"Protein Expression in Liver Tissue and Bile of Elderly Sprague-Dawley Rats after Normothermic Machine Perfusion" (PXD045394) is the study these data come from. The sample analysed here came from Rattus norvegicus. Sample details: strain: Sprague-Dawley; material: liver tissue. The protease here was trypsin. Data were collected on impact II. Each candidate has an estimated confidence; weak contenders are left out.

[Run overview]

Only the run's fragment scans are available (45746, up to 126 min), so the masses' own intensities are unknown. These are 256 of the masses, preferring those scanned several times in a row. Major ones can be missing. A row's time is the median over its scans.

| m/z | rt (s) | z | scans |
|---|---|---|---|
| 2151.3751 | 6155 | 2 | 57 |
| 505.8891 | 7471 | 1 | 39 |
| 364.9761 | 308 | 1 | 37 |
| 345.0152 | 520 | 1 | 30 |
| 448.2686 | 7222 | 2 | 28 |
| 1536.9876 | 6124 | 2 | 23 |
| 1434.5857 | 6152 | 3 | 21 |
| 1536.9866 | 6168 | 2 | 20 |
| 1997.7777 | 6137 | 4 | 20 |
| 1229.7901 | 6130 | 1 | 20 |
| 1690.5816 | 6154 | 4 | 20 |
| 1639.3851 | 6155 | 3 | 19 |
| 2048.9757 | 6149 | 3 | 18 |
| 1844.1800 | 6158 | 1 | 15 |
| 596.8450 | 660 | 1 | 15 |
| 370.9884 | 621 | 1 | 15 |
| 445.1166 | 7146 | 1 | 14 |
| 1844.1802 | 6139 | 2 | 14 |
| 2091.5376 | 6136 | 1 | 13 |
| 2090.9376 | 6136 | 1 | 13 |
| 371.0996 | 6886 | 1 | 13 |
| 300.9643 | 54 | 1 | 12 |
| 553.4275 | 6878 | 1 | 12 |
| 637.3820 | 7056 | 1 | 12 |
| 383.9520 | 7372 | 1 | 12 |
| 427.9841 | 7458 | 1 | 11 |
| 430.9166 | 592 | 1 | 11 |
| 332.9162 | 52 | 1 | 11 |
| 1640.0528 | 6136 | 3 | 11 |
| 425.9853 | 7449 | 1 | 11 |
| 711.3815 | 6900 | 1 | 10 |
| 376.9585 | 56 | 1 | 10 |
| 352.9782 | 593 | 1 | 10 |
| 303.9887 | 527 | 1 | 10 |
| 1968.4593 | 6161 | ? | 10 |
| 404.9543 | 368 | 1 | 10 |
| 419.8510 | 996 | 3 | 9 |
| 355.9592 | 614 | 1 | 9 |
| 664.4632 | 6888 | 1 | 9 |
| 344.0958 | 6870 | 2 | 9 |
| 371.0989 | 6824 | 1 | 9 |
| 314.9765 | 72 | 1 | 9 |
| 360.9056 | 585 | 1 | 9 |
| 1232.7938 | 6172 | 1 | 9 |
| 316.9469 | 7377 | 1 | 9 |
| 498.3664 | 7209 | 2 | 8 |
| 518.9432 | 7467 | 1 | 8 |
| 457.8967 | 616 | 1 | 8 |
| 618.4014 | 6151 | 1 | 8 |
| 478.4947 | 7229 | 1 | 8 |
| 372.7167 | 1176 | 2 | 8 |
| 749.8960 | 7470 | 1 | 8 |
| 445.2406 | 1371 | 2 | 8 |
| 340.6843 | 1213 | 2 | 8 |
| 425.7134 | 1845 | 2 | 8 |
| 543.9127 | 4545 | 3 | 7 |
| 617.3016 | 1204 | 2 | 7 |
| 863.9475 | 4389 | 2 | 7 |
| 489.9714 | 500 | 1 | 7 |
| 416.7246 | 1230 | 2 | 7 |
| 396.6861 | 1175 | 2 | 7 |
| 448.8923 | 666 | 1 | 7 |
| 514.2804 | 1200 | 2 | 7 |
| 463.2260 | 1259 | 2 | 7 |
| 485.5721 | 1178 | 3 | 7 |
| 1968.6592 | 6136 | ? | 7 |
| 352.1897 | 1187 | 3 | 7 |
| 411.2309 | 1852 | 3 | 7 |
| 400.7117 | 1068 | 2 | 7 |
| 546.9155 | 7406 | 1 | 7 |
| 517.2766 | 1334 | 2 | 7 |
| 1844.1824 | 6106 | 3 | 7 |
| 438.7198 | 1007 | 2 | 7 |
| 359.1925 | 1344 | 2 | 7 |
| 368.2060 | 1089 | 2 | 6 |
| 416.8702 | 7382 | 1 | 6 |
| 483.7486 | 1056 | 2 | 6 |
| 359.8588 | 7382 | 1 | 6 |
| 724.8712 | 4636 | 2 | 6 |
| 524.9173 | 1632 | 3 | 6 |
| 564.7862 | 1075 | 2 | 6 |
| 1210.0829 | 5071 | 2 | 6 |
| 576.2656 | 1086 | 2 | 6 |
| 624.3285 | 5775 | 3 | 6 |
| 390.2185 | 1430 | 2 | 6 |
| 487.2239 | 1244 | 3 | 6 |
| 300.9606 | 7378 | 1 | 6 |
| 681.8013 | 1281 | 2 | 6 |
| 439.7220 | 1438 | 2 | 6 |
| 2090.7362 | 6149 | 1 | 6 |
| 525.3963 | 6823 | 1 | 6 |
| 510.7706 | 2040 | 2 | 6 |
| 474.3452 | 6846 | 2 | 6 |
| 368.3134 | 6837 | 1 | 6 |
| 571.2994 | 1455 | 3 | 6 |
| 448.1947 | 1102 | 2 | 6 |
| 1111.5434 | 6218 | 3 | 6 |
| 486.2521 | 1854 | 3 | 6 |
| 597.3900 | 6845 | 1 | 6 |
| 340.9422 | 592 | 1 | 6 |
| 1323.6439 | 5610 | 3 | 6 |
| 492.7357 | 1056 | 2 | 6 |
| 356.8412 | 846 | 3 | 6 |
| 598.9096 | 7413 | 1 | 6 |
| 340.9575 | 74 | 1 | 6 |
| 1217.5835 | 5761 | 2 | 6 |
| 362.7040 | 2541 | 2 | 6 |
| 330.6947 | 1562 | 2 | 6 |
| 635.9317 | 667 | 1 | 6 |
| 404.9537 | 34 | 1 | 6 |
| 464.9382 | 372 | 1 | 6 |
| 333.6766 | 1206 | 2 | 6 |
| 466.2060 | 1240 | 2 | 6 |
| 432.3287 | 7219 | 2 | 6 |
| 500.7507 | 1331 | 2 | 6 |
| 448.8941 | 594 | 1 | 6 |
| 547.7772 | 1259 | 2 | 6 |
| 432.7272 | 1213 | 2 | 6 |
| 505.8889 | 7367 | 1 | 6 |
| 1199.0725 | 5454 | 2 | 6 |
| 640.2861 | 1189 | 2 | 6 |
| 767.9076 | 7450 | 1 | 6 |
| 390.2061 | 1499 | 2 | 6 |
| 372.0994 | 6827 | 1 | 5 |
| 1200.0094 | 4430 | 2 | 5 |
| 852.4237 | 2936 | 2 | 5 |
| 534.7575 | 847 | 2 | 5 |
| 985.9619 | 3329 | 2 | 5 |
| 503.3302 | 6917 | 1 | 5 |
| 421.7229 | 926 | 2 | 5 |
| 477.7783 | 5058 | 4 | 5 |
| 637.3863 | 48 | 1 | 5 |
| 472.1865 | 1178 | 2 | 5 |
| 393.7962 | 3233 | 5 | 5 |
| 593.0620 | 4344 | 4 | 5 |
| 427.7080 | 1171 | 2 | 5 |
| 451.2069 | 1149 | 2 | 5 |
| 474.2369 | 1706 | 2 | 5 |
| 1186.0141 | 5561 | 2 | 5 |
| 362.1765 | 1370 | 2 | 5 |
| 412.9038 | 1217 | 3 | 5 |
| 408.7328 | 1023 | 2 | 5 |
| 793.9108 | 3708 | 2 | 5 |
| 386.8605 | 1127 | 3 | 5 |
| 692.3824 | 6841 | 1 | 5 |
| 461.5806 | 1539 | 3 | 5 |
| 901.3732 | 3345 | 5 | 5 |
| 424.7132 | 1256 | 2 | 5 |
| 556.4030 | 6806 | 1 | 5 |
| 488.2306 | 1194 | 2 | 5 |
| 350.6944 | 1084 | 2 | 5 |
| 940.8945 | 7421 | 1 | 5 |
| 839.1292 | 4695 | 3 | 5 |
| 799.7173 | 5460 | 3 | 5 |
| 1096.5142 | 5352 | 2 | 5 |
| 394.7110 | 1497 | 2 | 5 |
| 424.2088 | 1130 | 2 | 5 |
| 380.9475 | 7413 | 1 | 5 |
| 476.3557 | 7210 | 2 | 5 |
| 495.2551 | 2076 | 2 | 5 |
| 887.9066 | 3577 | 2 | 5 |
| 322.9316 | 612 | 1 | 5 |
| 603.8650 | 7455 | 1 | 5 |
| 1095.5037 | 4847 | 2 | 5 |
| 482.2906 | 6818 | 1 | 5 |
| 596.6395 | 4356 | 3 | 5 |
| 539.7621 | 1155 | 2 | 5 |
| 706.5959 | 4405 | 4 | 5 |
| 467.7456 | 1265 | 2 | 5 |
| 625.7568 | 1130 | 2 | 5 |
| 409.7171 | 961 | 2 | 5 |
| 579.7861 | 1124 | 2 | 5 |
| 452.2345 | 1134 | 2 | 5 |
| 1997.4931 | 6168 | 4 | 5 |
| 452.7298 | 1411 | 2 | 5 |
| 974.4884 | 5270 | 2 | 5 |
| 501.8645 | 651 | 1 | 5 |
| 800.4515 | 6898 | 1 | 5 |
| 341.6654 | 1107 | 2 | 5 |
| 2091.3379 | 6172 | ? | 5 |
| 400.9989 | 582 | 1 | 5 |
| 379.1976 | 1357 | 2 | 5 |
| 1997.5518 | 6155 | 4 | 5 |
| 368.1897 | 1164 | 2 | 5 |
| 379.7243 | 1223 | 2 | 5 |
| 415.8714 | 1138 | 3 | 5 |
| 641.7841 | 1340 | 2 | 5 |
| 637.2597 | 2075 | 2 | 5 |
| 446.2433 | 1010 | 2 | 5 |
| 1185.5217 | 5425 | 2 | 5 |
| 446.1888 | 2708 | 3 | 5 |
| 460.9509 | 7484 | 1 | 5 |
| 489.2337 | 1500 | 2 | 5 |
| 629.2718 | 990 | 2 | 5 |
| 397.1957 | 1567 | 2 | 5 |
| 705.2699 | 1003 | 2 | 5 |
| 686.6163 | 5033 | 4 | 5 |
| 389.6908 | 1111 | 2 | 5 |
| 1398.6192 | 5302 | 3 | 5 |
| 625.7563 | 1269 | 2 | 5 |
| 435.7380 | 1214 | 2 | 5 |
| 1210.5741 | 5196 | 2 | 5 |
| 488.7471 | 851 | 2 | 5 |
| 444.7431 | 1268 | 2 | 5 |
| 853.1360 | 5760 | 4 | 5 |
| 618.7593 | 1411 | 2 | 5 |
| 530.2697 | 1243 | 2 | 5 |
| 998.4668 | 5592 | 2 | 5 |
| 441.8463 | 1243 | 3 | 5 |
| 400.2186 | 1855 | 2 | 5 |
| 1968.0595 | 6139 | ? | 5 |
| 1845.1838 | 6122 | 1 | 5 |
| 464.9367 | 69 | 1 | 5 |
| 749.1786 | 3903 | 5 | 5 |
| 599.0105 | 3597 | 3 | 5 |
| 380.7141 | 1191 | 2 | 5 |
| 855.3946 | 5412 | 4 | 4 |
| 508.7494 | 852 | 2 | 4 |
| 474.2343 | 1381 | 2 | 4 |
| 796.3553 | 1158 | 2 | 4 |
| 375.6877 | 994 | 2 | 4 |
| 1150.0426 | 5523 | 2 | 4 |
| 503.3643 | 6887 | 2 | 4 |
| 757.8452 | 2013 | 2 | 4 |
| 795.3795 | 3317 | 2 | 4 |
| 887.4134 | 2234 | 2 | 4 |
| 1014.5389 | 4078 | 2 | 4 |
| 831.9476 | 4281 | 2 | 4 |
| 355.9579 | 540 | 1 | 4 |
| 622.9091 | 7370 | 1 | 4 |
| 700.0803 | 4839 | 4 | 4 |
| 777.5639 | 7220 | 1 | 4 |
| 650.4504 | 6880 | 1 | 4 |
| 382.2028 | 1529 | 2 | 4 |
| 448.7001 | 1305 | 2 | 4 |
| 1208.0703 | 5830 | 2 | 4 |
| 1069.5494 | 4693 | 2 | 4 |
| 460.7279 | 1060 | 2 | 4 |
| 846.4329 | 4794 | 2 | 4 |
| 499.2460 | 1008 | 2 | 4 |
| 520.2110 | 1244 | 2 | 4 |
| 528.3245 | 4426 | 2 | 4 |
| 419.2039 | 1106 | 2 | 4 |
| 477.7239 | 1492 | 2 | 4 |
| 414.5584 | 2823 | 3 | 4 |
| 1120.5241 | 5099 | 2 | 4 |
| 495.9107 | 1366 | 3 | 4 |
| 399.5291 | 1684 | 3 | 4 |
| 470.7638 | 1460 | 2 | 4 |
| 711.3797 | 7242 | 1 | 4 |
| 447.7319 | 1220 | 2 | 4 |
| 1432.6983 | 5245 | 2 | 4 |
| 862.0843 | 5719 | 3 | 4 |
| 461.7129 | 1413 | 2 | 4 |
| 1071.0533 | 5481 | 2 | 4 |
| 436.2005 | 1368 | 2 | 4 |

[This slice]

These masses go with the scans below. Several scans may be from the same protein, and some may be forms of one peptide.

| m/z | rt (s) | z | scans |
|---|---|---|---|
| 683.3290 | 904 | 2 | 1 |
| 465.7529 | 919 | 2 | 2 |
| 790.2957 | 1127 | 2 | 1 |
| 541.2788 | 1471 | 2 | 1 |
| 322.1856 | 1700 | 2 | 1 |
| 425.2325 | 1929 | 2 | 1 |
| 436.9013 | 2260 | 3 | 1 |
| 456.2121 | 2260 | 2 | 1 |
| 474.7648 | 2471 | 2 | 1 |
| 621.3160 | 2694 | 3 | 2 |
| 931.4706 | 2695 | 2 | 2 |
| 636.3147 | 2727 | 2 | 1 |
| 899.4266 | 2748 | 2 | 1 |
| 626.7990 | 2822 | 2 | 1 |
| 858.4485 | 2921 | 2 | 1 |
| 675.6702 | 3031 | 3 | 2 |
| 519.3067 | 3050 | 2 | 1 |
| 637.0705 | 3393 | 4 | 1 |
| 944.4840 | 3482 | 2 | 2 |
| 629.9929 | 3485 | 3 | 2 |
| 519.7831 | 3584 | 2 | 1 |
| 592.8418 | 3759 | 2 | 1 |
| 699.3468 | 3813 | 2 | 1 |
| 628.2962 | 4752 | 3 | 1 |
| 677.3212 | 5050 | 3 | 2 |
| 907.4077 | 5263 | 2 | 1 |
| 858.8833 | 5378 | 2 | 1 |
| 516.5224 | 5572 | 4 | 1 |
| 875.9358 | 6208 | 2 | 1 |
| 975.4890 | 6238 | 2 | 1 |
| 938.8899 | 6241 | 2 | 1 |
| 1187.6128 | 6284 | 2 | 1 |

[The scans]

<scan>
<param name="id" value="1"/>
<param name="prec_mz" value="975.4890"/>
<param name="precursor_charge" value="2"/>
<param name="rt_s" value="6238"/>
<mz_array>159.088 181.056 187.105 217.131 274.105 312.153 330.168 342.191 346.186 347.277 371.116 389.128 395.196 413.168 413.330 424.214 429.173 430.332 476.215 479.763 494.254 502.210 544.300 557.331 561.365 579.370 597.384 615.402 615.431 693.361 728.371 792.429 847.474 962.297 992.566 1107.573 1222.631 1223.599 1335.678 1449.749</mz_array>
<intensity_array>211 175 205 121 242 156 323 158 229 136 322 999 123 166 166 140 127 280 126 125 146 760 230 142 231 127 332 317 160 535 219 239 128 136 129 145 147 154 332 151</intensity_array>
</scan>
Peak labels: 346.186 [y_3] | 693.361 [y_6] | 792.429 [y_7] | 1107.573 [y_10] | 1335.678 [y_12] | 274.105 [b_2] | 389.128 [b_3] | 502.210 [b_4] | 728.371 [b_6] | 476.215 [y_4-NH3] | 371.116 [b_3-H2O] | 187.105 [VS internal]
Ranking:
1. (carb)-ETDLLLDDSLVSLFGNR: 0.90
Source protein: Peroxiredoxin-5, mitochondrial (Prdx5, Q9R063)

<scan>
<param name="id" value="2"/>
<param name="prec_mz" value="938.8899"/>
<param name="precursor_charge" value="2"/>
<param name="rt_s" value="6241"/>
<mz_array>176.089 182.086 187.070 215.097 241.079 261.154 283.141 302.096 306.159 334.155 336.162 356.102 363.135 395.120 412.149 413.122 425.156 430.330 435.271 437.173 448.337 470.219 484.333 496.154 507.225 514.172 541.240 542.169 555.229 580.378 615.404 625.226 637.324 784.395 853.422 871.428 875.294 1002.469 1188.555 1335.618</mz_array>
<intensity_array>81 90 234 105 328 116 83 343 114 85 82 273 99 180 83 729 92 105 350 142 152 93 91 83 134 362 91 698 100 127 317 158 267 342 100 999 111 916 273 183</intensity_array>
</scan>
Peak labels: 435.271 [y_3] | 637.324 [y_5] | 784.395 [y_6] | 871.428 [y_7] | 1002.469 [y_8] | 1188.555 [y_9] | 1335.618 [y_10] | 241.079 [b_2] | 356.102 [b_3] | 542.169 [b_5] | 853.422 [y_7-H2O] | 395.120 [b_4-H2O] | 187.070 [GE internal] | 302.096 [EDG internal] | 306.159 [FW-CO internal] | 334.155 [FW internal]
Ranking:
1. (pyro)-QEDGEFWMSFSDFLR: 0.99
Source protein: Calpain-2 catalytic subunit (Capn2, Q07009)

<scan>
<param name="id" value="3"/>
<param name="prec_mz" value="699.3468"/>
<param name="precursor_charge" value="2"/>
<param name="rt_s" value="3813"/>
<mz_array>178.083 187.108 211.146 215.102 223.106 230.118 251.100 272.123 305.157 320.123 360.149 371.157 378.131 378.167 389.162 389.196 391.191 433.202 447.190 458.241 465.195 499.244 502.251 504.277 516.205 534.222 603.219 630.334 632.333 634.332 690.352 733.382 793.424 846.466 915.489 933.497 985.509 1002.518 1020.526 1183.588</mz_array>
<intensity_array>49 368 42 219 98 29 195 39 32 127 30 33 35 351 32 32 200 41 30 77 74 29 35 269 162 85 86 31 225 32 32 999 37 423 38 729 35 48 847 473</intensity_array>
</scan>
Peak labels: 391.191 [y_3] | 504.277 [y_4] | 632.333 [y_5] | 733.382 [y_6] | 846.466 [y_7] | 933.497 [y_8] | 1020.526 [y_9] | 1183.588 [y_10] | 215.102 [b_2] | 378.167 [b_3] | 465.195 [b_4] | 915.489 [y_8-H2O] | 458.241 [y_8-H2O++] | 1002.518 [y_9-H2O] | 502.251 [y_9-NH3++] | 360.149 [b_3-H2O] | 447.190 [b_4-H2O] | 534.222 [b_5-H2O] | 187.108 [a_2] | 690.352 [p-H2O++] | 223.106 [YS-CO internal] | 251.100 [YS internal]
Ranking:
1. DVYSSITQLSER: 0.99
Source protein: Cytochrome P450 2A1 (Cyp2a1, P11711) (or a close relative)

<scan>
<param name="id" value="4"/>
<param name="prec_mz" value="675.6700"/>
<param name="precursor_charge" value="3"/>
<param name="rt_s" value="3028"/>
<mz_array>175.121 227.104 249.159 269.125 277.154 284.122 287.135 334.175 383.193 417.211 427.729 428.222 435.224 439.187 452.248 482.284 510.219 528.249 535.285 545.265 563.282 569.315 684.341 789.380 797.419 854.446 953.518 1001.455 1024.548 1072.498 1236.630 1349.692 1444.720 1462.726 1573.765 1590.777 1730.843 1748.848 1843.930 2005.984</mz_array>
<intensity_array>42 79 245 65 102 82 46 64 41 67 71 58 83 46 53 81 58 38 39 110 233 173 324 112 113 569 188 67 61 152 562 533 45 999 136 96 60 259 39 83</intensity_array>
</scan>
Peak labels: 175.121 [y_1] | 482.284 [y_4] | 569.315 [y_5] | 684.341 [y_6] | 797.419 [y_7] | 854.446 [y_8] | 427.729 [y_8++] | 953.518 [y_9] | 1024.548 [y_10] | 1236.630 [y_12] | 1462.726 [y_14] | 1590.777 [y_15] | 1748.848 [y_17] | 277.154 [b_2] | 334.175 [b_3] | 435.224 [b_4] | 563.282 [b_5] | 789.380 [b_7] | 1001.455 [b_9] | 1072.498 [b_10] | 1444.720 [y_14-H2O] | 1573.765 [y_15-NH3] | 1730.843 [y_17-H2O] | 1843.930 [y_18-H2O] | 417.211 [b_4-H2O] | 545.265 [b_5-H2O] | 249.159 [a_2] | 535.285 [a_5] | 227.104 [PE internal] | 269.125 [GTQ-H2O internal] | 284.122 [PDA internal] | 287.135 [GTQ internal] | 383.193 [PDAV internal] | 510.219 [PEPDA internal]
Ranking:
1. YLGTQPEPDAVGLDSGHIR: 0.99
Source protein: Thiosulfate sulfurtransferase (Tst, P24329)

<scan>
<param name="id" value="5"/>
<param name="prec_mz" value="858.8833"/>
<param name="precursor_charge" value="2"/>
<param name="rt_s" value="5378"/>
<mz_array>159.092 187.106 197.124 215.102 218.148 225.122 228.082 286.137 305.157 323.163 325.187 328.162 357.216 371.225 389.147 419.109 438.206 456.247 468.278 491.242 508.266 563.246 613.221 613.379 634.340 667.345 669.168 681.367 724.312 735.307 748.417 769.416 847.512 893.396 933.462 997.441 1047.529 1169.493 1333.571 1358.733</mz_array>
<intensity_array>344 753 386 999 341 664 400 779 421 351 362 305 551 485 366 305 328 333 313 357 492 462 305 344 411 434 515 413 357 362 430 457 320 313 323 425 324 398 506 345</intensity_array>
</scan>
Peak labels: 508.266 [y_3] | 997.441 [y_7] | 1169.493 [y_9] | 215.102 [b_2] | 286.137 [b_3] | 305.157 [y_2-NH3] | 491.242 [y_3-NH3] | 893.396 [y_6-NH3] | 187.106 [a_2] | 159.092 [imm(W)]
Ranking:
1. DVAVYDGSWSEWFR: 0.65
2. another sequence or form: 0.35
Source protein: Thiosulfate sulfurtransferase (Tst, P24329), if the peptide is right

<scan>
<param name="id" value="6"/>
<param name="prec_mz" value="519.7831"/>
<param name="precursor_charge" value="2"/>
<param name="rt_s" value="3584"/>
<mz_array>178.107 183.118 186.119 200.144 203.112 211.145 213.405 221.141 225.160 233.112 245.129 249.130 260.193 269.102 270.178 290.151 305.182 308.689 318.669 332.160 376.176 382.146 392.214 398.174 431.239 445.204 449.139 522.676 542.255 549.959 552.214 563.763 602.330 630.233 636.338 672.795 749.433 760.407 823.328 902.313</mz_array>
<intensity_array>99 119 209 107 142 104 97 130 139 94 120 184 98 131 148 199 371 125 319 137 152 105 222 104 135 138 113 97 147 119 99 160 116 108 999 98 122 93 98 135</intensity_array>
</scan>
Peak labels: 305.182 [y_3] | 392.214 [y_4] | 636.338 [y_6] | 318.669 [y_6++] | 749.433 [y_7] | 290.151 [b_3] | 332.160 [PFS internal]
Ranking:
1. AAFLPFSTGK: 0.55
2. another sequence or form: 0.45
Source protein: Cytochrome P450 2A1 (Cyp2a1, P11711), if the peptide is right

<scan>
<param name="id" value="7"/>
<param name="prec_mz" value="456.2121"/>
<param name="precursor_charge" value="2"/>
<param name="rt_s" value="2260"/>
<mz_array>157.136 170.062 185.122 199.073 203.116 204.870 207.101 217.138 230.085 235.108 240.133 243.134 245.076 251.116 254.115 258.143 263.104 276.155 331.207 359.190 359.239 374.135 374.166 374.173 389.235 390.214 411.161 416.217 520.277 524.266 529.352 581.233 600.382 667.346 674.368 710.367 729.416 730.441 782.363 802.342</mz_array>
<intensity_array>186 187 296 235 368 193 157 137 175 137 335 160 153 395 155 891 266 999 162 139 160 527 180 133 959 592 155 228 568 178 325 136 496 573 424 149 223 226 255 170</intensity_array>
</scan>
Peak labels: 276.155 [y_2] | 389.235 [y_3] | 520.277 [y_4] | 667.346 [y_5] | 782.363 [y_6] | 245.076 [b_2] | 258.143 [y_2-H2O] | 374.135 [b_3-H2O] | 374.173 [MIE internal]
Ranking:
1. EDFMIEK: 0.99
Source protein: Cytochrome P450 2A1 (Cyp2a1, P11711) (or a close relative)

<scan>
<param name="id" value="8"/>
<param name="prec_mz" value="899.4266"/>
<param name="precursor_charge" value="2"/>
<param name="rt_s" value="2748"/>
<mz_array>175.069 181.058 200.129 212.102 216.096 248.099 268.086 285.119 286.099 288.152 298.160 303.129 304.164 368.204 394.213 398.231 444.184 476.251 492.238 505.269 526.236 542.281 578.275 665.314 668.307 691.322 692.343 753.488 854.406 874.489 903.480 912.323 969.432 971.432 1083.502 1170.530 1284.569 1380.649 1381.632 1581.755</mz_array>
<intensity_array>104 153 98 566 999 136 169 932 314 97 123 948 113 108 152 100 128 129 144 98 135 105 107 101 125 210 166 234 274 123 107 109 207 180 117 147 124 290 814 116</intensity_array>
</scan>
Peak labels: 304.164 [y_2] | 492.238 [y_4] | 854.406 [y_7] | 969.432 [y_8] | 1284.569 [y_11] | 1381.632 [y_12] | 691.322 [y_12++] | 1581.755 [y_14] | 216.096 [b_2] | 303.129 [b_3] | 285.119 [b_3-H2O] | 286.099 [b_3-NH3]
Ranking:
1. SQSLPN(deam)SLDYAQTSER as its M+1 isotope: 0.85
2. another sequence or form: 0.15
Source protein: Regulator of microtubule dynamics protein 3 (Rmdn3, Q66H15)

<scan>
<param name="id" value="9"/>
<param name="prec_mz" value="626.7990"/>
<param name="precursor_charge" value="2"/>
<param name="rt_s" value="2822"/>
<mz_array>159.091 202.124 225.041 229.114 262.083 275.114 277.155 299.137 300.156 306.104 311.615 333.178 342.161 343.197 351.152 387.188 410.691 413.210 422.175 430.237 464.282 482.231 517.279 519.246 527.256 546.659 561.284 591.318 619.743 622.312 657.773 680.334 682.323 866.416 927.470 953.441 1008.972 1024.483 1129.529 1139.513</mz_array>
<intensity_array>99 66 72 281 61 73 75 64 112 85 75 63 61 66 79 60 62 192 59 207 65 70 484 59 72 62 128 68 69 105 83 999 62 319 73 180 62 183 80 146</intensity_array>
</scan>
Peak labels: 430.237 [y_4] | 517.279 [y_5] | 680.334 [y_6] | 866.416 [y_7] | 953.441 [y_8] | 1024.483 [y_9] | 1139.513 [y_10] | 229.114 [b_2] | 300.156 [b_3] | 387.188 [b_4] | 413.210 [y_4-NH3] | 159.091 [imm(W)]
Ranking:
1. LDASWYSPGTR: 0.99
Source protein: Thiosulfate sulfurtransferase (Tst, P24329)

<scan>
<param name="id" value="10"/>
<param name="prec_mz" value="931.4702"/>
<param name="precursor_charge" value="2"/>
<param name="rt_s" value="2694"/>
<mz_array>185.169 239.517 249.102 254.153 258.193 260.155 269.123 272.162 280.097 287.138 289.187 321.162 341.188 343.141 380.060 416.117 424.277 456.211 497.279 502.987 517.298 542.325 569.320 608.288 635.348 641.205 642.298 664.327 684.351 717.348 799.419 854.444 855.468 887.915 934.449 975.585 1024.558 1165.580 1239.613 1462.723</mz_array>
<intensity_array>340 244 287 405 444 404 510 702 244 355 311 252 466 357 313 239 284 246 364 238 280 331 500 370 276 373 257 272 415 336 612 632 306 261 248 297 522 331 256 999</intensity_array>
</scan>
Against scan 4, this peptide measures about 163.06 Da lighter. Recurring here: that scan's y_5, y_6, y_8, y_10 and y_14. Moved by the same mass: that scan's b_4 to 272.162 (b_3 here).
Peak labels: 569.320 [y_5] | 684.351 [y_6] | 854.444 [y_8] | 1024.558 [y_10] | 1462.723 [y_14] | 272.162 [b_3] | 497.279 [b_5] | 254.153 [b_3-H2O] | 287.138 [GTQ internal] | 456.211 [TQPE internal]
Ranking:
1. LGTQPEPDAVGLDSGHIR: 0.90
Source protein: Thiosulfate sulfurtransferase (Tst, P24329)

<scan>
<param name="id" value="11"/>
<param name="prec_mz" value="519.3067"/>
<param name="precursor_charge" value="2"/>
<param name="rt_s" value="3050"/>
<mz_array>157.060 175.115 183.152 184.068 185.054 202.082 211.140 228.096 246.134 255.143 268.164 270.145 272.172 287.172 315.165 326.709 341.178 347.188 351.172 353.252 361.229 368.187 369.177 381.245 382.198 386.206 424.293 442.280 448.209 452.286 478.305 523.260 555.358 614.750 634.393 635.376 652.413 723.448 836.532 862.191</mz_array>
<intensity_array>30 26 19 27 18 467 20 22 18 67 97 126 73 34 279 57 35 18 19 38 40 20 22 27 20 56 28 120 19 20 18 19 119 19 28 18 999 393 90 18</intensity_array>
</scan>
Peak labels: 272.172 [y_2] | 442.280 [y_4] | 555.358 [y_5] | 652.413 [y_6] | 326.709 [y_6++] | 723.448 [y_7] | 836.532 [y_8] | 202.082 [b_2] | 315.165 [b_3] | 386.206 [b_4] | 255.143 [y_2-NH3] | 184.068 [b_2-H2O] | 185.054 [b_2-NH3] | 368.187 [b_4-H2O] | 369.177 [b_4-NH3] | 287.172 [a_3] | 268.164 [PLG internal]
Ranking:
1. SNLAPLGIPR: 0.99
Source protein: Cytochrome P450 2A1 (Cyp2a1, P11711) (or a close relative)

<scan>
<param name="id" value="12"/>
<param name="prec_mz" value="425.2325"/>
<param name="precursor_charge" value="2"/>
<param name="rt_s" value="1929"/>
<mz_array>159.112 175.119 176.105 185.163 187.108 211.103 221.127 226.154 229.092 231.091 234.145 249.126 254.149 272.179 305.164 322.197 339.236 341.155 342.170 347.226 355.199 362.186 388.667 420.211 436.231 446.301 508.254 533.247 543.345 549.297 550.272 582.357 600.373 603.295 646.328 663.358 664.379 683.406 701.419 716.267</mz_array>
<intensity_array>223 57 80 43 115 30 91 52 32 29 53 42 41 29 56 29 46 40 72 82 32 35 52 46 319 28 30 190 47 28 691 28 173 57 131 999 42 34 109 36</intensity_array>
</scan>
Peak labels: 175.119 [y_1] | 436.231 [y_4] | 550.272 [y_5] | 663.358 [y_6] | 187.108 [b_2] | 305.164 [y_2-NH3] | 362.186 [y_3-NH3] | 533.247 [y_5-NH3] | 646.328 [y_6-NH3] | 159.112 [a_2] | 229.092 [NGG internal]
Ranking:
1. SVLNGGFR: 0.98
Source protein: Thiosulfate sulfurtransferase (Tst, P24329)

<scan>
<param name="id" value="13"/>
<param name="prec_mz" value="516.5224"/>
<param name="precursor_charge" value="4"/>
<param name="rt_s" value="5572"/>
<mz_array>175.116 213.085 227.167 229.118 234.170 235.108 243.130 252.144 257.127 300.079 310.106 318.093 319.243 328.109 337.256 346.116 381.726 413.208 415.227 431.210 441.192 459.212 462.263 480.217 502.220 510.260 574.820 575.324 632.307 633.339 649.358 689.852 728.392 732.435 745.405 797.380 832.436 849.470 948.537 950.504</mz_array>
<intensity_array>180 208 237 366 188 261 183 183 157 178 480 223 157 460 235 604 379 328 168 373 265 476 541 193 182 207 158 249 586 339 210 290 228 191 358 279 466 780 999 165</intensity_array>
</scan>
Peak labels: 175.116 [y_1] | 649.358 [y_5] | 381.726 [y_6++] | 849.470 [y_7] | 948.537 [y_8] | 574.820 [y_10++] | 689.852 [y_12++] | 459.212 [b_4] | 243.130 [y_4-NH3++] | 745.405 [y_6-NH3] | 832.436 [y_7-NH3] | 213.085 [b_2-H2O] | 328.109 [b_3-H2O] | 441.192 [b_4-H2O] | 431.210 [a_4] | 229.118 [DL internal] | 318.093 [DDS internal]
Ranking:
1. ETDLLLDDSLVSLFGNRR: 0.90
Source protein: Peroxiredoxin-5, mitochondrial (Prdx5, Q9R063)

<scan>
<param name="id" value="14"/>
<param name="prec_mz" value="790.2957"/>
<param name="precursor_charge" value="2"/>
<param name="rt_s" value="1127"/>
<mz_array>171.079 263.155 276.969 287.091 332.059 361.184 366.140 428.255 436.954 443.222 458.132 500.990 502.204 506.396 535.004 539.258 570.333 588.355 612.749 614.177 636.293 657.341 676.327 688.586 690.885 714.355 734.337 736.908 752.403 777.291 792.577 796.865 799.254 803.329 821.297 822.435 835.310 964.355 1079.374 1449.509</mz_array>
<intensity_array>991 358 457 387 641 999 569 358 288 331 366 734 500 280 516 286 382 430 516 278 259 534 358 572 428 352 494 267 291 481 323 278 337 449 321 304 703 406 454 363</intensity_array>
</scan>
Peak labels: 361.184 [y_3] | 835.310 [y_7] | 964.355 [y_8] | 1079.374 [y_9]
Ranking:
1. LEEEDEDDEDGER: 0.90
Source protein: Calpain-2 catalytic subunit (Capn2, Q07009)

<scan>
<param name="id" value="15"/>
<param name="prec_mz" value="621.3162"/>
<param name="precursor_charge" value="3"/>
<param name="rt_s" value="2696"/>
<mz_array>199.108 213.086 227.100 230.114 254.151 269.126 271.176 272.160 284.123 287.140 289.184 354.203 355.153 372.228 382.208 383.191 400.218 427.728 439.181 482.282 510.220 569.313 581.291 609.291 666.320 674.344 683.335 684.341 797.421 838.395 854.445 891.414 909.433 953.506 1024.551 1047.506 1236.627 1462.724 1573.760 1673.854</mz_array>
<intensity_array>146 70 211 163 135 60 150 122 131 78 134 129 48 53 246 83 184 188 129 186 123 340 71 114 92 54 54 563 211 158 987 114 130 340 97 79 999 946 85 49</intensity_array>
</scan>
The same neutral mass as scan 10, in a different charge state and at about the same time. The peaks in common include scan 10's b_3, y_5, y_6, y_8, y_10 and y_14.
Peak labels: 482.282 [y_4] | 569.313 [y_5] | 684.341 [y_6] | 797.421 [y_7] | 854.445 [y_8] | 427.728 [y_8++] | 953.506 [y_9] | 1024.551 [y_10] | 1236.627 [y_12] | 683.335 [y_13++] | 1462.724 [y_14] | 272.160 [b_3] | 400.218 [b_4] | 838.395 [b_8] | 909.433 [b_9] | 271.176 [y_2-NH3] | 666.320 [y_6-H2O] | 674.344 [y_13-H2O++] | 1573.760 [y_15-NH3] | 254.151 [b_3-H2O] | 382.208 [b_4-H2O] | 383.191 [b_4-NH3] | 609.291 [b_6-NH3] | 891.414 [b_9-H2O] | 1047.506 [b_11-H2O] | 199.108 [PE-CO internal] | 213.086 [PD internal] | 227.100 [PE internal] | 230.114 [TQ internal] | 284.123 [PDA internal] | 439.181 [PEPD internal] | 510.220 [PEPDA internal]
Ranking:
1. LGTQPEPDAVGLDSGHIR: 0.99
Source protein: Thiosulfate sulfurtransferase (Tst, P24329)

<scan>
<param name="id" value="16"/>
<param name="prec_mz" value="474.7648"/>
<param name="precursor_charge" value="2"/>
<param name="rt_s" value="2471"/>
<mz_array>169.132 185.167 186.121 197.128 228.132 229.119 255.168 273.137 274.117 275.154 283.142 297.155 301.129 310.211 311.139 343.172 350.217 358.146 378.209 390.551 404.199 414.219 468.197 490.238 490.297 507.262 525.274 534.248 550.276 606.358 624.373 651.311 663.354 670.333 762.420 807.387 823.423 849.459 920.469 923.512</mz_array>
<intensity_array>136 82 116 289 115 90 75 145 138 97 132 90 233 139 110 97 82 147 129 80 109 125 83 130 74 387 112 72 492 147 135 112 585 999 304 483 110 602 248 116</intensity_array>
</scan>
Peak labels: 550.276 [y_5] | 663.354 [y_6] | 762.420 [y_7] | 849.459 [y_8]
Ranking:
1. VSVLNGGFR: 0.99
Source protein: Thiosulfate sulfurtransferase (Tst, P24329)

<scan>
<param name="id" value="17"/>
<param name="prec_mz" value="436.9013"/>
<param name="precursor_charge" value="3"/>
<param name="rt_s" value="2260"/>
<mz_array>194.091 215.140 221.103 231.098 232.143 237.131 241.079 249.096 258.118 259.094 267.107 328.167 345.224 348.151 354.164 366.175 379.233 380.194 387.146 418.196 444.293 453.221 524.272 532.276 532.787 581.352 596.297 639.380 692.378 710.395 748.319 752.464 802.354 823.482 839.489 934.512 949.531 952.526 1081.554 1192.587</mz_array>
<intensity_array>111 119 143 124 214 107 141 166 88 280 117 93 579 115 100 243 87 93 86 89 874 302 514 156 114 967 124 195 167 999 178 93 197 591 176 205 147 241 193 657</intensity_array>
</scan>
Peak labels: 232.143 [y_2] | 345.224 [y_3] | 444.293 [y_4] | 237.131 [b_2] | 366.175 [b_3] | 1192.587 [y_10-NH3]
Ranking:
1. VHEEIEQVIGR: 0.98
Source protein: Cytochrome P450 2A1 (Cyp2a1, P11711)

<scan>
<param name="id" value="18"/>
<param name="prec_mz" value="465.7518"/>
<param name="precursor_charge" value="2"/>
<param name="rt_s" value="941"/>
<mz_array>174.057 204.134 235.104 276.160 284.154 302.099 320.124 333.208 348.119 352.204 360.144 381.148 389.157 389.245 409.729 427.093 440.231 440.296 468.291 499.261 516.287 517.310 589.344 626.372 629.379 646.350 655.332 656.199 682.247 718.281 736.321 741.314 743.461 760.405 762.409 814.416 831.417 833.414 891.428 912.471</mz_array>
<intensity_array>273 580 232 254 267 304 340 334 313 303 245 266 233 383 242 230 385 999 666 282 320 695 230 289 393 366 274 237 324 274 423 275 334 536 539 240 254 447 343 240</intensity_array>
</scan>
Peak labels: 276.160 [y_2] | 389.245 [y_3] | 517.310 [y_4] | 646.350 [y_5] | 760.405 [y_6] | 831.417 [y_7] | 655.332 [b_6] | 814.416 [y_7-NH3]
Ranking:
1. VANEQLTR: 0.99
Source protein: Coiled-coil-helix-coiled-coil-helix domain containing 3 (Chchd3, A0A8I6AD55)

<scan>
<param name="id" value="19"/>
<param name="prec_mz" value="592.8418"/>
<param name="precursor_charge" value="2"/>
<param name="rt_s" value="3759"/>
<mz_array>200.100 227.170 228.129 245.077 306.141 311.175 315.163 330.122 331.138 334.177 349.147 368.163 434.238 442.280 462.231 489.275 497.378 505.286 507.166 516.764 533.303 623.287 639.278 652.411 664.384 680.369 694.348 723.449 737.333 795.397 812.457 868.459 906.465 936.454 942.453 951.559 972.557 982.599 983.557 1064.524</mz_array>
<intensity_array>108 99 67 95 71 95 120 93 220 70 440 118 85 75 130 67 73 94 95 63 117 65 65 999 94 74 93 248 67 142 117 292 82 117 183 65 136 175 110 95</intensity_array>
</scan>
Relative to scan 11, the neutral mass is about 147.07 Da heavier. Shared peaks include scan 11's y_4, y_6 and y_7. Shifted by that mass: that scan's b_2 to 349.147 (b_3 here), b_3 to 462.231 (b_4 here).
Peak labels: 442.280 [y_4] | 652.411 [y_6] | 723.449 [y_7] | 349.147 [b_3] | 462.231 [b_4] | 331.138 [b_3-H2O] | 434.238 [a_4] | 315.163 [SNL internal]
Ranking:
1. FSNLAPLGIPR: 0.90
Source protein: Cytochrome P450 2A1 (Cyp2a1, P11711) (or a close relative)

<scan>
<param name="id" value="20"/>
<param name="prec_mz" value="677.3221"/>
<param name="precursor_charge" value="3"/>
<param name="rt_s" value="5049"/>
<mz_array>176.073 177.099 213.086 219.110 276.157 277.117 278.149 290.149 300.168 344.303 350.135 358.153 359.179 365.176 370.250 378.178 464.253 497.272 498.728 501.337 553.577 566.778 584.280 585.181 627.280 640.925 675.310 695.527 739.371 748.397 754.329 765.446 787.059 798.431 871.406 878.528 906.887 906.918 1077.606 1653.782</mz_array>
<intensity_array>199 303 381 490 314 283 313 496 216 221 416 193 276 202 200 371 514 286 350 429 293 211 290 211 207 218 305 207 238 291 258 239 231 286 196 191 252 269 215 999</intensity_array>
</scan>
Peak labels: 278.149 [y_2] | 464.253 [y_4] | 1653.782 [y_14] | 219.110 [b_2] | 290.149 [b_3] | 584.280 [y_5-NH3] | 627.280 [y_10-NH3++] | 497.272 [PTGQL internal]
Ranking:
1. FAASPTGQLYDMFHSVMK: 0.90
Source protein: Cytochrome P450 2A1 (Cyp2a1, P11711)

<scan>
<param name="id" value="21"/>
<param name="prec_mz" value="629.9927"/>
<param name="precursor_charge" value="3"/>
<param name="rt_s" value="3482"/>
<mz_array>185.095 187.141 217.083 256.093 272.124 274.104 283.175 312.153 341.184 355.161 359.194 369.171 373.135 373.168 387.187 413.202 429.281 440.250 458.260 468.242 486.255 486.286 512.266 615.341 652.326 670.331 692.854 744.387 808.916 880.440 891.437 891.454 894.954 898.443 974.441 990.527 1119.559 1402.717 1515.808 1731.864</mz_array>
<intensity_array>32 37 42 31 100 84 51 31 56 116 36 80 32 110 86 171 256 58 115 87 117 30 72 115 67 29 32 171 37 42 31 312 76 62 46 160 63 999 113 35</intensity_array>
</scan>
Peak labels: 429.281 [y_4] | 615.341 [y_6] | 744.387 [y_7] | 891.454 [y_8] | 990.527 [y_9] | 1119.559 [y_10] | 1402.717 [y_13] | 1515.808 [y_14] | 808.916 [y_15++] | 1731.864 [y_16] | 894.954 [y_17++] | 272.124 [b_3] | 373.168 [b_4] | 486.255 [b_5] | 670.331 [b_7] | 898.443 [b_9] | 692.854 [y_13-H2O++] | 355.161 [b_4-H2O] | 468.242 [b_5-H2O] | 652.326 [b_7-H2O] | 880.440 [b_9-H2O] | 458.260 [a_5] | 217.083 [DT internal] | 256.093 [GDT-H2O internal] | 274.104 [GDT internal] | 283.175 [PGK internal] | 387.187 [GDTI internal] | 413.202 [PSVE internal] | 512.266 [PSVEV internal]
Ranking:
1. VGDTIPSVEVFEGEPGKK: 0.99
Source protein: Peroxiredoxin-5, mitochondrial (Prdx5, Q9R063)

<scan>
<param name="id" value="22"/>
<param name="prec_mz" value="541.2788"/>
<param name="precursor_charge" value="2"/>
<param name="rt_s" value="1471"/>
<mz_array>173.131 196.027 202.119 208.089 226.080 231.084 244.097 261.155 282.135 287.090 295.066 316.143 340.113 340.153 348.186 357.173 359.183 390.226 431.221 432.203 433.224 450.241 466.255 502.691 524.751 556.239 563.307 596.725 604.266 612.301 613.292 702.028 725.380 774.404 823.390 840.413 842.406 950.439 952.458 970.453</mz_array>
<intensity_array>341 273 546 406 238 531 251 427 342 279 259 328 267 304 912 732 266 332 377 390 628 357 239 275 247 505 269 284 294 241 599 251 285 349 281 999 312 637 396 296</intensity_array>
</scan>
Peak labels: 261.155 [y_2] | 348.186 [y_3] | 612.301 [y_5] | 725.380 [y_6] | 840.413 [y_7] | 357.173 [b_3] | 431.221 [y_4-H2O] | 432.203 [y_4-NH3] | 823.390 [y_7-NH3] | 950.439 [y_8-H2O] | 340.153 [b_3-NH3]
Ranking:
1. LQDIYTSNK: 0.98
Source protein: Fibrinogen gamma chain (Fgg, P02680)

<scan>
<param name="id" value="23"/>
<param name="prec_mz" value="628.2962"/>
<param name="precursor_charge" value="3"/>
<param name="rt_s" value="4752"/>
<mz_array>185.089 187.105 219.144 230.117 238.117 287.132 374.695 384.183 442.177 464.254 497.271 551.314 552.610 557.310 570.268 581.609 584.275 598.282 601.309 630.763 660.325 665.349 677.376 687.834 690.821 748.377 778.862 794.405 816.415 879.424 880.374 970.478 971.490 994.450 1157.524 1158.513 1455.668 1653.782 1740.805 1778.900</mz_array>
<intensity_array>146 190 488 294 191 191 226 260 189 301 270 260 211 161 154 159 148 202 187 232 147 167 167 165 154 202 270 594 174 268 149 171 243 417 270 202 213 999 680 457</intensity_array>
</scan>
Peak labels: 464.254 [y_4] | 601.309 [y_5] | 748.377 [y_6] | 374.695 [y_6++] | 879.424 [y_7] | 994.450 [y_8] | 1157.524 [y_9] | 1455.668 [y_12] | 778.862 [y_13++] | 1653.782 [y_14] | 1740.805 [y_15] | 230.117 [b_3] | 584.275 [y_5-NH3] | 690.821 [y_11-H2O++] | 497.271 [PTGQL internal]
Ranking:
1. AASPTGQLYDMFHSVMK: 0.99
Source protein: Cytochrome P450 2A1 (Cyp2a1, P11711)

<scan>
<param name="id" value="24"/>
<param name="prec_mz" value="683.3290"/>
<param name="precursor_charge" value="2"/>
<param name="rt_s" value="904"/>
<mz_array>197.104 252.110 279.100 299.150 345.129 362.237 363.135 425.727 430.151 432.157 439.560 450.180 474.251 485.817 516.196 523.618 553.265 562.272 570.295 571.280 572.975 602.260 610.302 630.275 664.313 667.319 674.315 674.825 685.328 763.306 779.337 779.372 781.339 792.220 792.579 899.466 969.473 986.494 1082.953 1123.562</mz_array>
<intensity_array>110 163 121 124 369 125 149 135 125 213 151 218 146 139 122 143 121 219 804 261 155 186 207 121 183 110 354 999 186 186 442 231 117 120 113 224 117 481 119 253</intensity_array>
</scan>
Peak labels: 570.295 [y_5] | 685.328 [y_6] | 899.466 [y_8] | 986.494 [y_9] | 1123.562 [y_10] | 562.272 [y_10++] | 553.265 [y_5-NH3] | 667.319 [y_6-H2O] | 969.473 [y_9-NH3] | 610.302 [y_11-H2O++] | 363.135 [b_3-NH3] | 450.180 [b_4-NH3] | 664.313 [b_6-NH3] | 779.337 [b_7-NH3] | 674.315 [p-H2O++] | 674.825 [p-NH3++] | 252.110 [NH internal]
Ranking:
1. QNHSTLDPNSPR: 0.90
Source protein: Cytochrome P450 2A1 (Cyp2a1, P11711) (or a close relative)

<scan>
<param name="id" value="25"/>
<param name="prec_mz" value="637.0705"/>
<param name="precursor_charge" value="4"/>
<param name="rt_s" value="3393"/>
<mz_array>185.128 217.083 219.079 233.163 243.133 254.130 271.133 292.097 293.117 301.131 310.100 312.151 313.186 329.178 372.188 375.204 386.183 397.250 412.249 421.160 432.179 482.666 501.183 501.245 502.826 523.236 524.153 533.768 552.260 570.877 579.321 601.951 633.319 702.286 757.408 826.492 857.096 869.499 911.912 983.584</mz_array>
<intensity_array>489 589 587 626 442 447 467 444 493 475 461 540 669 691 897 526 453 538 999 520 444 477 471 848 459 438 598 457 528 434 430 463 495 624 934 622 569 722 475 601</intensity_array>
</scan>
Peak labels: 633.319 [y_6] | 185.128 [b_2] | 313.186 [b_3] | 412.249 [b_4]
Ranking:
1. AIQVYYNPDQPPKPGMIEGATQK: 0.60
2. another sequence or form: 0.40
Source protein: Fibrinogen gamma chain (Fgg, P02680), if the peptide is right

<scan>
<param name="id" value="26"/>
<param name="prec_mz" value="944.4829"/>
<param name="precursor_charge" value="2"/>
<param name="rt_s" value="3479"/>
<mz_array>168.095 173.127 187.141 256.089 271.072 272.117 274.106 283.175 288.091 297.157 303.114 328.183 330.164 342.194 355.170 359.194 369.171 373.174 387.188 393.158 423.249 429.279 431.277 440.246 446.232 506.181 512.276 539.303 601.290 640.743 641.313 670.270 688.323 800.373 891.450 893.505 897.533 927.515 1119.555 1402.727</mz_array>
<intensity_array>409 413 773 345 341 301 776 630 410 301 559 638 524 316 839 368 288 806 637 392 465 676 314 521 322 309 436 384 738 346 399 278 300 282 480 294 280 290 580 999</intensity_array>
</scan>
The same neutral mass as scan 21, in a different charge state and at about the same time. Shared peaks include that scan's b_3, b_4, y_4, y_8, y_10 and y_13.
Peak labels: 429.279 [y_4] | 891.450 [y_8] | 1119.555 [y_10] | 1402.727 [y_13] | 272.117 [b_3] | 373.174 [b_4]
Ranking:
1. VGDTIPSVEVFEGEPGKK: 0.90
Source protein: Peroxiredoxin-5, mitochondrial (Prdx5, Q9R063)

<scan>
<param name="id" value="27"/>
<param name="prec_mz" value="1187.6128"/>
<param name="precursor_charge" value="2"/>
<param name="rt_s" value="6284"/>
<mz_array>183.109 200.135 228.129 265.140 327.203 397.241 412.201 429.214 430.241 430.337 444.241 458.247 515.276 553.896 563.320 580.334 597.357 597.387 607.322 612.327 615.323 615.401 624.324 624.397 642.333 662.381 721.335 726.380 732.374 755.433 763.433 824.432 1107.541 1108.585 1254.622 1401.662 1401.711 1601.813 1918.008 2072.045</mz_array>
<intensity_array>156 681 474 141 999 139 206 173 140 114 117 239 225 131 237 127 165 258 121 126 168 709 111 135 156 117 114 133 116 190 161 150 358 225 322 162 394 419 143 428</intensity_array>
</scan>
Peak labels: 563.320 [y_5] | 662.381 [y_6] | 763.433 [y_7] | 1254.622 [y_12] | 1401.711 [y_13] | 1601.813 [y_15] | 327.203 [b_3] | 458.247 [b_4] | 642.333 [b_6-H2O]
Ranking:
1. NLVMTTLSLFFAGSETVSSTLR: 0.90
Source protein: Cytochrome P450 2A1 (Cyp2a1, P11711)

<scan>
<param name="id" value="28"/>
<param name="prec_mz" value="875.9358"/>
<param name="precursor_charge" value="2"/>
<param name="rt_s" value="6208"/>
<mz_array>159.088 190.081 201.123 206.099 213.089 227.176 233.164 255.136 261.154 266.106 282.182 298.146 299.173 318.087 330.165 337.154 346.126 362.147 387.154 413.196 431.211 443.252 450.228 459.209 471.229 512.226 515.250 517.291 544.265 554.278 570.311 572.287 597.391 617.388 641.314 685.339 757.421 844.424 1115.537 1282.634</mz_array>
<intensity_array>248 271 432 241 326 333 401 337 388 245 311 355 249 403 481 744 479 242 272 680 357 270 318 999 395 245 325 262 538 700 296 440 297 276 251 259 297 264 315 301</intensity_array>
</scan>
Peak labels: 190.081 [y_2] | 337.154 [y_3] | 450.228 [y_4] | 346.126 [b_3] | 459.209 [b_4] | 572.287 [b_5] | 1115.537 [b_10] | 213.089 [b_2-H2O] | 554.278 [b_5-H2O] | 431.211 [a_4] | 330.165 [TDL internal]
Ranking:
1. ETDLLLDDSLVSLFGN: 0.90
Source protein: Peroxiredoxin-5, mitochondrial (Prdx5, Q9R063)

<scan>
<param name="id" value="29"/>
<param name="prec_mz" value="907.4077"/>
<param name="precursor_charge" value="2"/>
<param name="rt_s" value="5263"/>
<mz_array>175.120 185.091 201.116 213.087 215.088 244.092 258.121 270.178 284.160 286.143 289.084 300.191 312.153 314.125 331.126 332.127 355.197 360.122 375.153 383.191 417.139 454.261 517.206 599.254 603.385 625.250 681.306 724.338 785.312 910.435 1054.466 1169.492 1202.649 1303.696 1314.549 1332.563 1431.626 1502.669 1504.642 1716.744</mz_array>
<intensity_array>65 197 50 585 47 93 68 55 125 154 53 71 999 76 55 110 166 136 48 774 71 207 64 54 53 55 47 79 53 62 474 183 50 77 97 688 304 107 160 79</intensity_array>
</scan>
Peak labels: 175.120 [y_1] | 724.338 [y_5] | 910.435 [y_6] | 1054.466 [y_8] | 1169.492 [y_9] | 1332.563 [y_10] | 1431.626 [y_11] | 1502.669 [y_12] | 1716.744 [y_14] | 213.087 [b_2] | 312.153 [b_3] | 383.191 [b_4] | 1314.549 [y_10-H2O] | 185.091 [a_2] | 284.160 [a_3] | 355.197 [a_4] | 270.178 [VAV internal]
Ranking:
1. PDVAVYDGSWSEWFR: 0.99
Source protein: Thiosulfate sulfurtransferase (Tst, P24329)

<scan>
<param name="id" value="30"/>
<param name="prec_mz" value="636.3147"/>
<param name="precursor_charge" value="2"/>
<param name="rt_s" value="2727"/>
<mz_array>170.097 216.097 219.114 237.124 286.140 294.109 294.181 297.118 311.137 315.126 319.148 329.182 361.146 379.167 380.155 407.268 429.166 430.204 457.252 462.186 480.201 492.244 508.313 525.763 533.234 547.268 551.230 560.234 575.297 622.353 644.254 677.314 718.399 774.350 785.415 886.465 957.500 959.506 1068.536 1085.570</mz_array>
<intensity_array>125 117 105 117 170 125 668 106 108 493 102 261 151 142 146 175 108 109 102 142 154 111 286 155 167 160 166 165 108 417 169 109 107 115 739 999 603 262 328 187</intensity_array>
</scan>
Peak labels: 294.181 [y_2] | 407.268 [y_3] | 508.313 [y_4] | 622.353 [y_5] | 785.415 [y_6] | 886.465 [y_7] | 957.500 [y_8] | 1085.570 [y_9] | 315.126 [b_3] | 1068.536 [y_9-NH3] | 297.118 [b_3-H2O] | 216.097 [NT internal] | 329.182 [NTL internal] | 492.244 [YNTL internal]
Ranking:
1. GEQATYNTLFK: 0.99
Source protein: Cytochrome P450 2A1 (Cyp2a1, P11711)

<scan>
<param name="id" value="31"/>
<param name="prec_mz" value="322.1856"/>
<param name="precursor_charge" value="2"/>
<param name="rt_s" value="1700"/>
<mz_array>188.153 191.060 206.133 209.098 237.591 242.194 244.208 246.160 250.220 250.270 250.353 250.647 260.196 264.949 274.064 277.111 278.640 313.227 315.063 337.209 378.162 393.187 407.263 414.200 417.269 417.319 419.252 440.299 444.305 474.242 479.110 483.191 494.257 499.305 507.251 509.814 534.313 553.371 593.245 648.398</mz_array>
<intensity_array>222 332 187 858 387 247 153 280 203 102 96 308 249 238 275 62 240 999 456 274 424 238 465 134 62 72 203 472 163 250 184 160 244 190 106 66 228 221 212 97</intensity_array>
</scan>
Peak labels: nothing assigned
Ranking: none found

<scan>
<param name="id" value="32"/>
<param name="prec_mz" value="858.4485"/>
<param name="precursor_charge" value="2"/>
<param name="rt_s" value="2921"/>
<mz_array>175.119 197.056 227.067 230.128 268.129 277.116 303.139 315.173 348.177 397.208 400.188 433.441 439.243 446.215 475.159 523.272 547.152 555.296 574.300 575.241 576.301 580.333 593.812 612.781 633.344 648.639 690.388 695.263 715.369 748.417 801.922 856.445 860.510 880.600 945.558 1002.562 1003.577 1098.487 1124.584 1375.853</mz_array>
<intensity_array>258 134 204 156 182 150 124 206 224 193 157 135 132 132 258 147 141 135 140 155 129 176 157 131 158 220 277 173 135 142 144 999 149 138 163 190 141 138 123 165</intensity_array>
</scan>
Peak labels: 175.119 [y_1] | 690.388 [y_6] | 1002.562 [y_9] | 801.922 [y_14++]
Ranking:
1. LEDINESPKPLGFTR: 0.90
Source protein: Cytochrome P450 2A1 (Cyp2a1, P11711)

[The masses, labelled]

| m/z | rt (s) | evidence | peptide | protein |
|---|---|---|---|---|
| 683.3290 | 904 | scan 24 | QNHSTLDPNSPR | Cyp2a1 (or a close relative) |
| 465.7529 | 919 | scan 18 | VANEQLTR | Chchd3 |
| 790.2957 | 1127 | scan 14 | LEEEDEDDEDGER | Capn2 |
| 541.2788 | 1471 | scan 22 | LQDIYTSNK | Fgg |
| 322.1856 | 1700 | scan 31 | unassigned | - |
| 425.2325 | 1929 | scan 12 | SVLNGGFR | Tst |
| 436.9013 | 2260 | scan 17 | VHEEIEQVIGR | Cyp2a1 |
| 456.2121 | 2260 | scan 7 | EDFMIEK | Cyp2a1 (or a close relative) |
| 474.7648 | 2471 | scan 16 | VSVLNGGFR | Tst |
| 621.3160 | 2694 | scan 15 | LGTQPEPDAVGLDSGHIR | Tst |
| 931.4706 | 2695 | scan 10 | LGTQPEPDAVGLDSGHIR | Tst |
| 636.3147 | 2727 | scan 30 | GEQATYNTLFK | Cyp2a1 |
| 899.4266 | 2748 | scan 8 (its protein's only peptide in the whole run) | SQSLPN(deam)SLDYAQTSER as its M+1 isotope | Rmdn3 (rests on one peptide) |
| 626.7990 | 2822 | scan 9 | LDASWYSPGTR | Tst |
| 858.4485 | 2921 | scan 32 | LEDINESPKPLGFTR | Cyp2a1 |
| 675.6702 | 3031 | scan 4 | YLGTQPEPDAVGLDSGHIR | Tst |
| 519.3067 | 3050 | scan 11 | SNLAPLGIPR | Cyp2a1 (or a close relative) |
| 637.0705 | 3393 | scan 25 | AIQVYYNPDQPPKPGMIEGATQK (uncertain) | Fgg, if the peptide is right |
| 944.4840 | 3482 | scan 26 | VGDTIPSVEVFEGEPGKK | Prdx5 |
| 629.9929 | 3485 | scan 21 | VGDTIPSVEVFEGEPGKK | Prdx5 |
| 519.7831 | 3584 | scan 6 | AAFLPFSTGK (uncertain) | Cyp2a1, if the peptide is right |
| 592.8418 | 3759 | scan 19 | FSNLAPLGIPR | Cyp2a1 (or a close relative) |
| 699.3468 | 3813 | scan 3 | DVYSSITQLSER | Cyp2a1 (or a close relative) |
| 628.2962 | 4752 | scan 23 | AASPTGQLYDMFHSVMK | Cyp2a1 |
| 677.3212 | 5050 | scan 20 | FAASPTGQLYDMFHSVMK | Cyp2a1 |
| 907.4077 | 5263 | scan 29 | PDVAVYDGSWSEWFR | Tst |
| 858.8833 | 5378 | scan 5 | DVAVYDGSWSEWFR (uncertain) | Tst, if the peptide is right |
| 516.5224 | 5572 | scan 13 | ETDLLLDDSLVSLFGNRR | Prdx5 |
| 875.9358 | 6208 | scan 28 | ETDLLLDDSLVSLFGN | Prdx5 |
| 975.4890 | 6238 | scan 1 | (carb)-ETDLLLDDSLVSLFGNR | Prdx5 |
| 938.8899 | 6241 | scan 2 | (pyro)-QEDGEFWMSFSDFLR | Capn2 |
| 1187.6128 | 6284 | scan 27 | NLVMTTLSLFFAGSETVSSTLR | Cyp2a1 |

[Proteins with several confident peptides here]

- Scans 1, 13, 21, 26 and 28: 4 peptides of Peroxiredoxin-5, mitochondrial (Prdx5, Q9R063). These scans cover residues 57-74 and 159-176 of its 213 residues.
- Scans 2 and 14: 2 peptides of Calpain-2 catalytic subunit (Capn2, Q07009). These scans cover residues 319-333 and 391-403 of its 700 residues.
- Scans 3, 7, 11, 17, 19, 20, 23, 24, 27, 30 and 32: 11 peptides of Cytochrome P450 2A1 (Cyp2a1, P11711). These scans cover residues 52-63, 101-111, 210-227, 244-250, 253-264, 288-309, 325-335, 360-370 and 466-480 of its 492 residues. 5 of the peptides could also come from a close relative. Scan 6 may belong here too.
- Scans 4, 9, 10, 12, 15, 16 and 29: 6 peptides of Thiosulfate sulfurtransferase (Tst, P24329). These scans cover residues 32-42, 124-132, 188-206 and 267-281 of its 297 residues. Scan 5 may belong here too.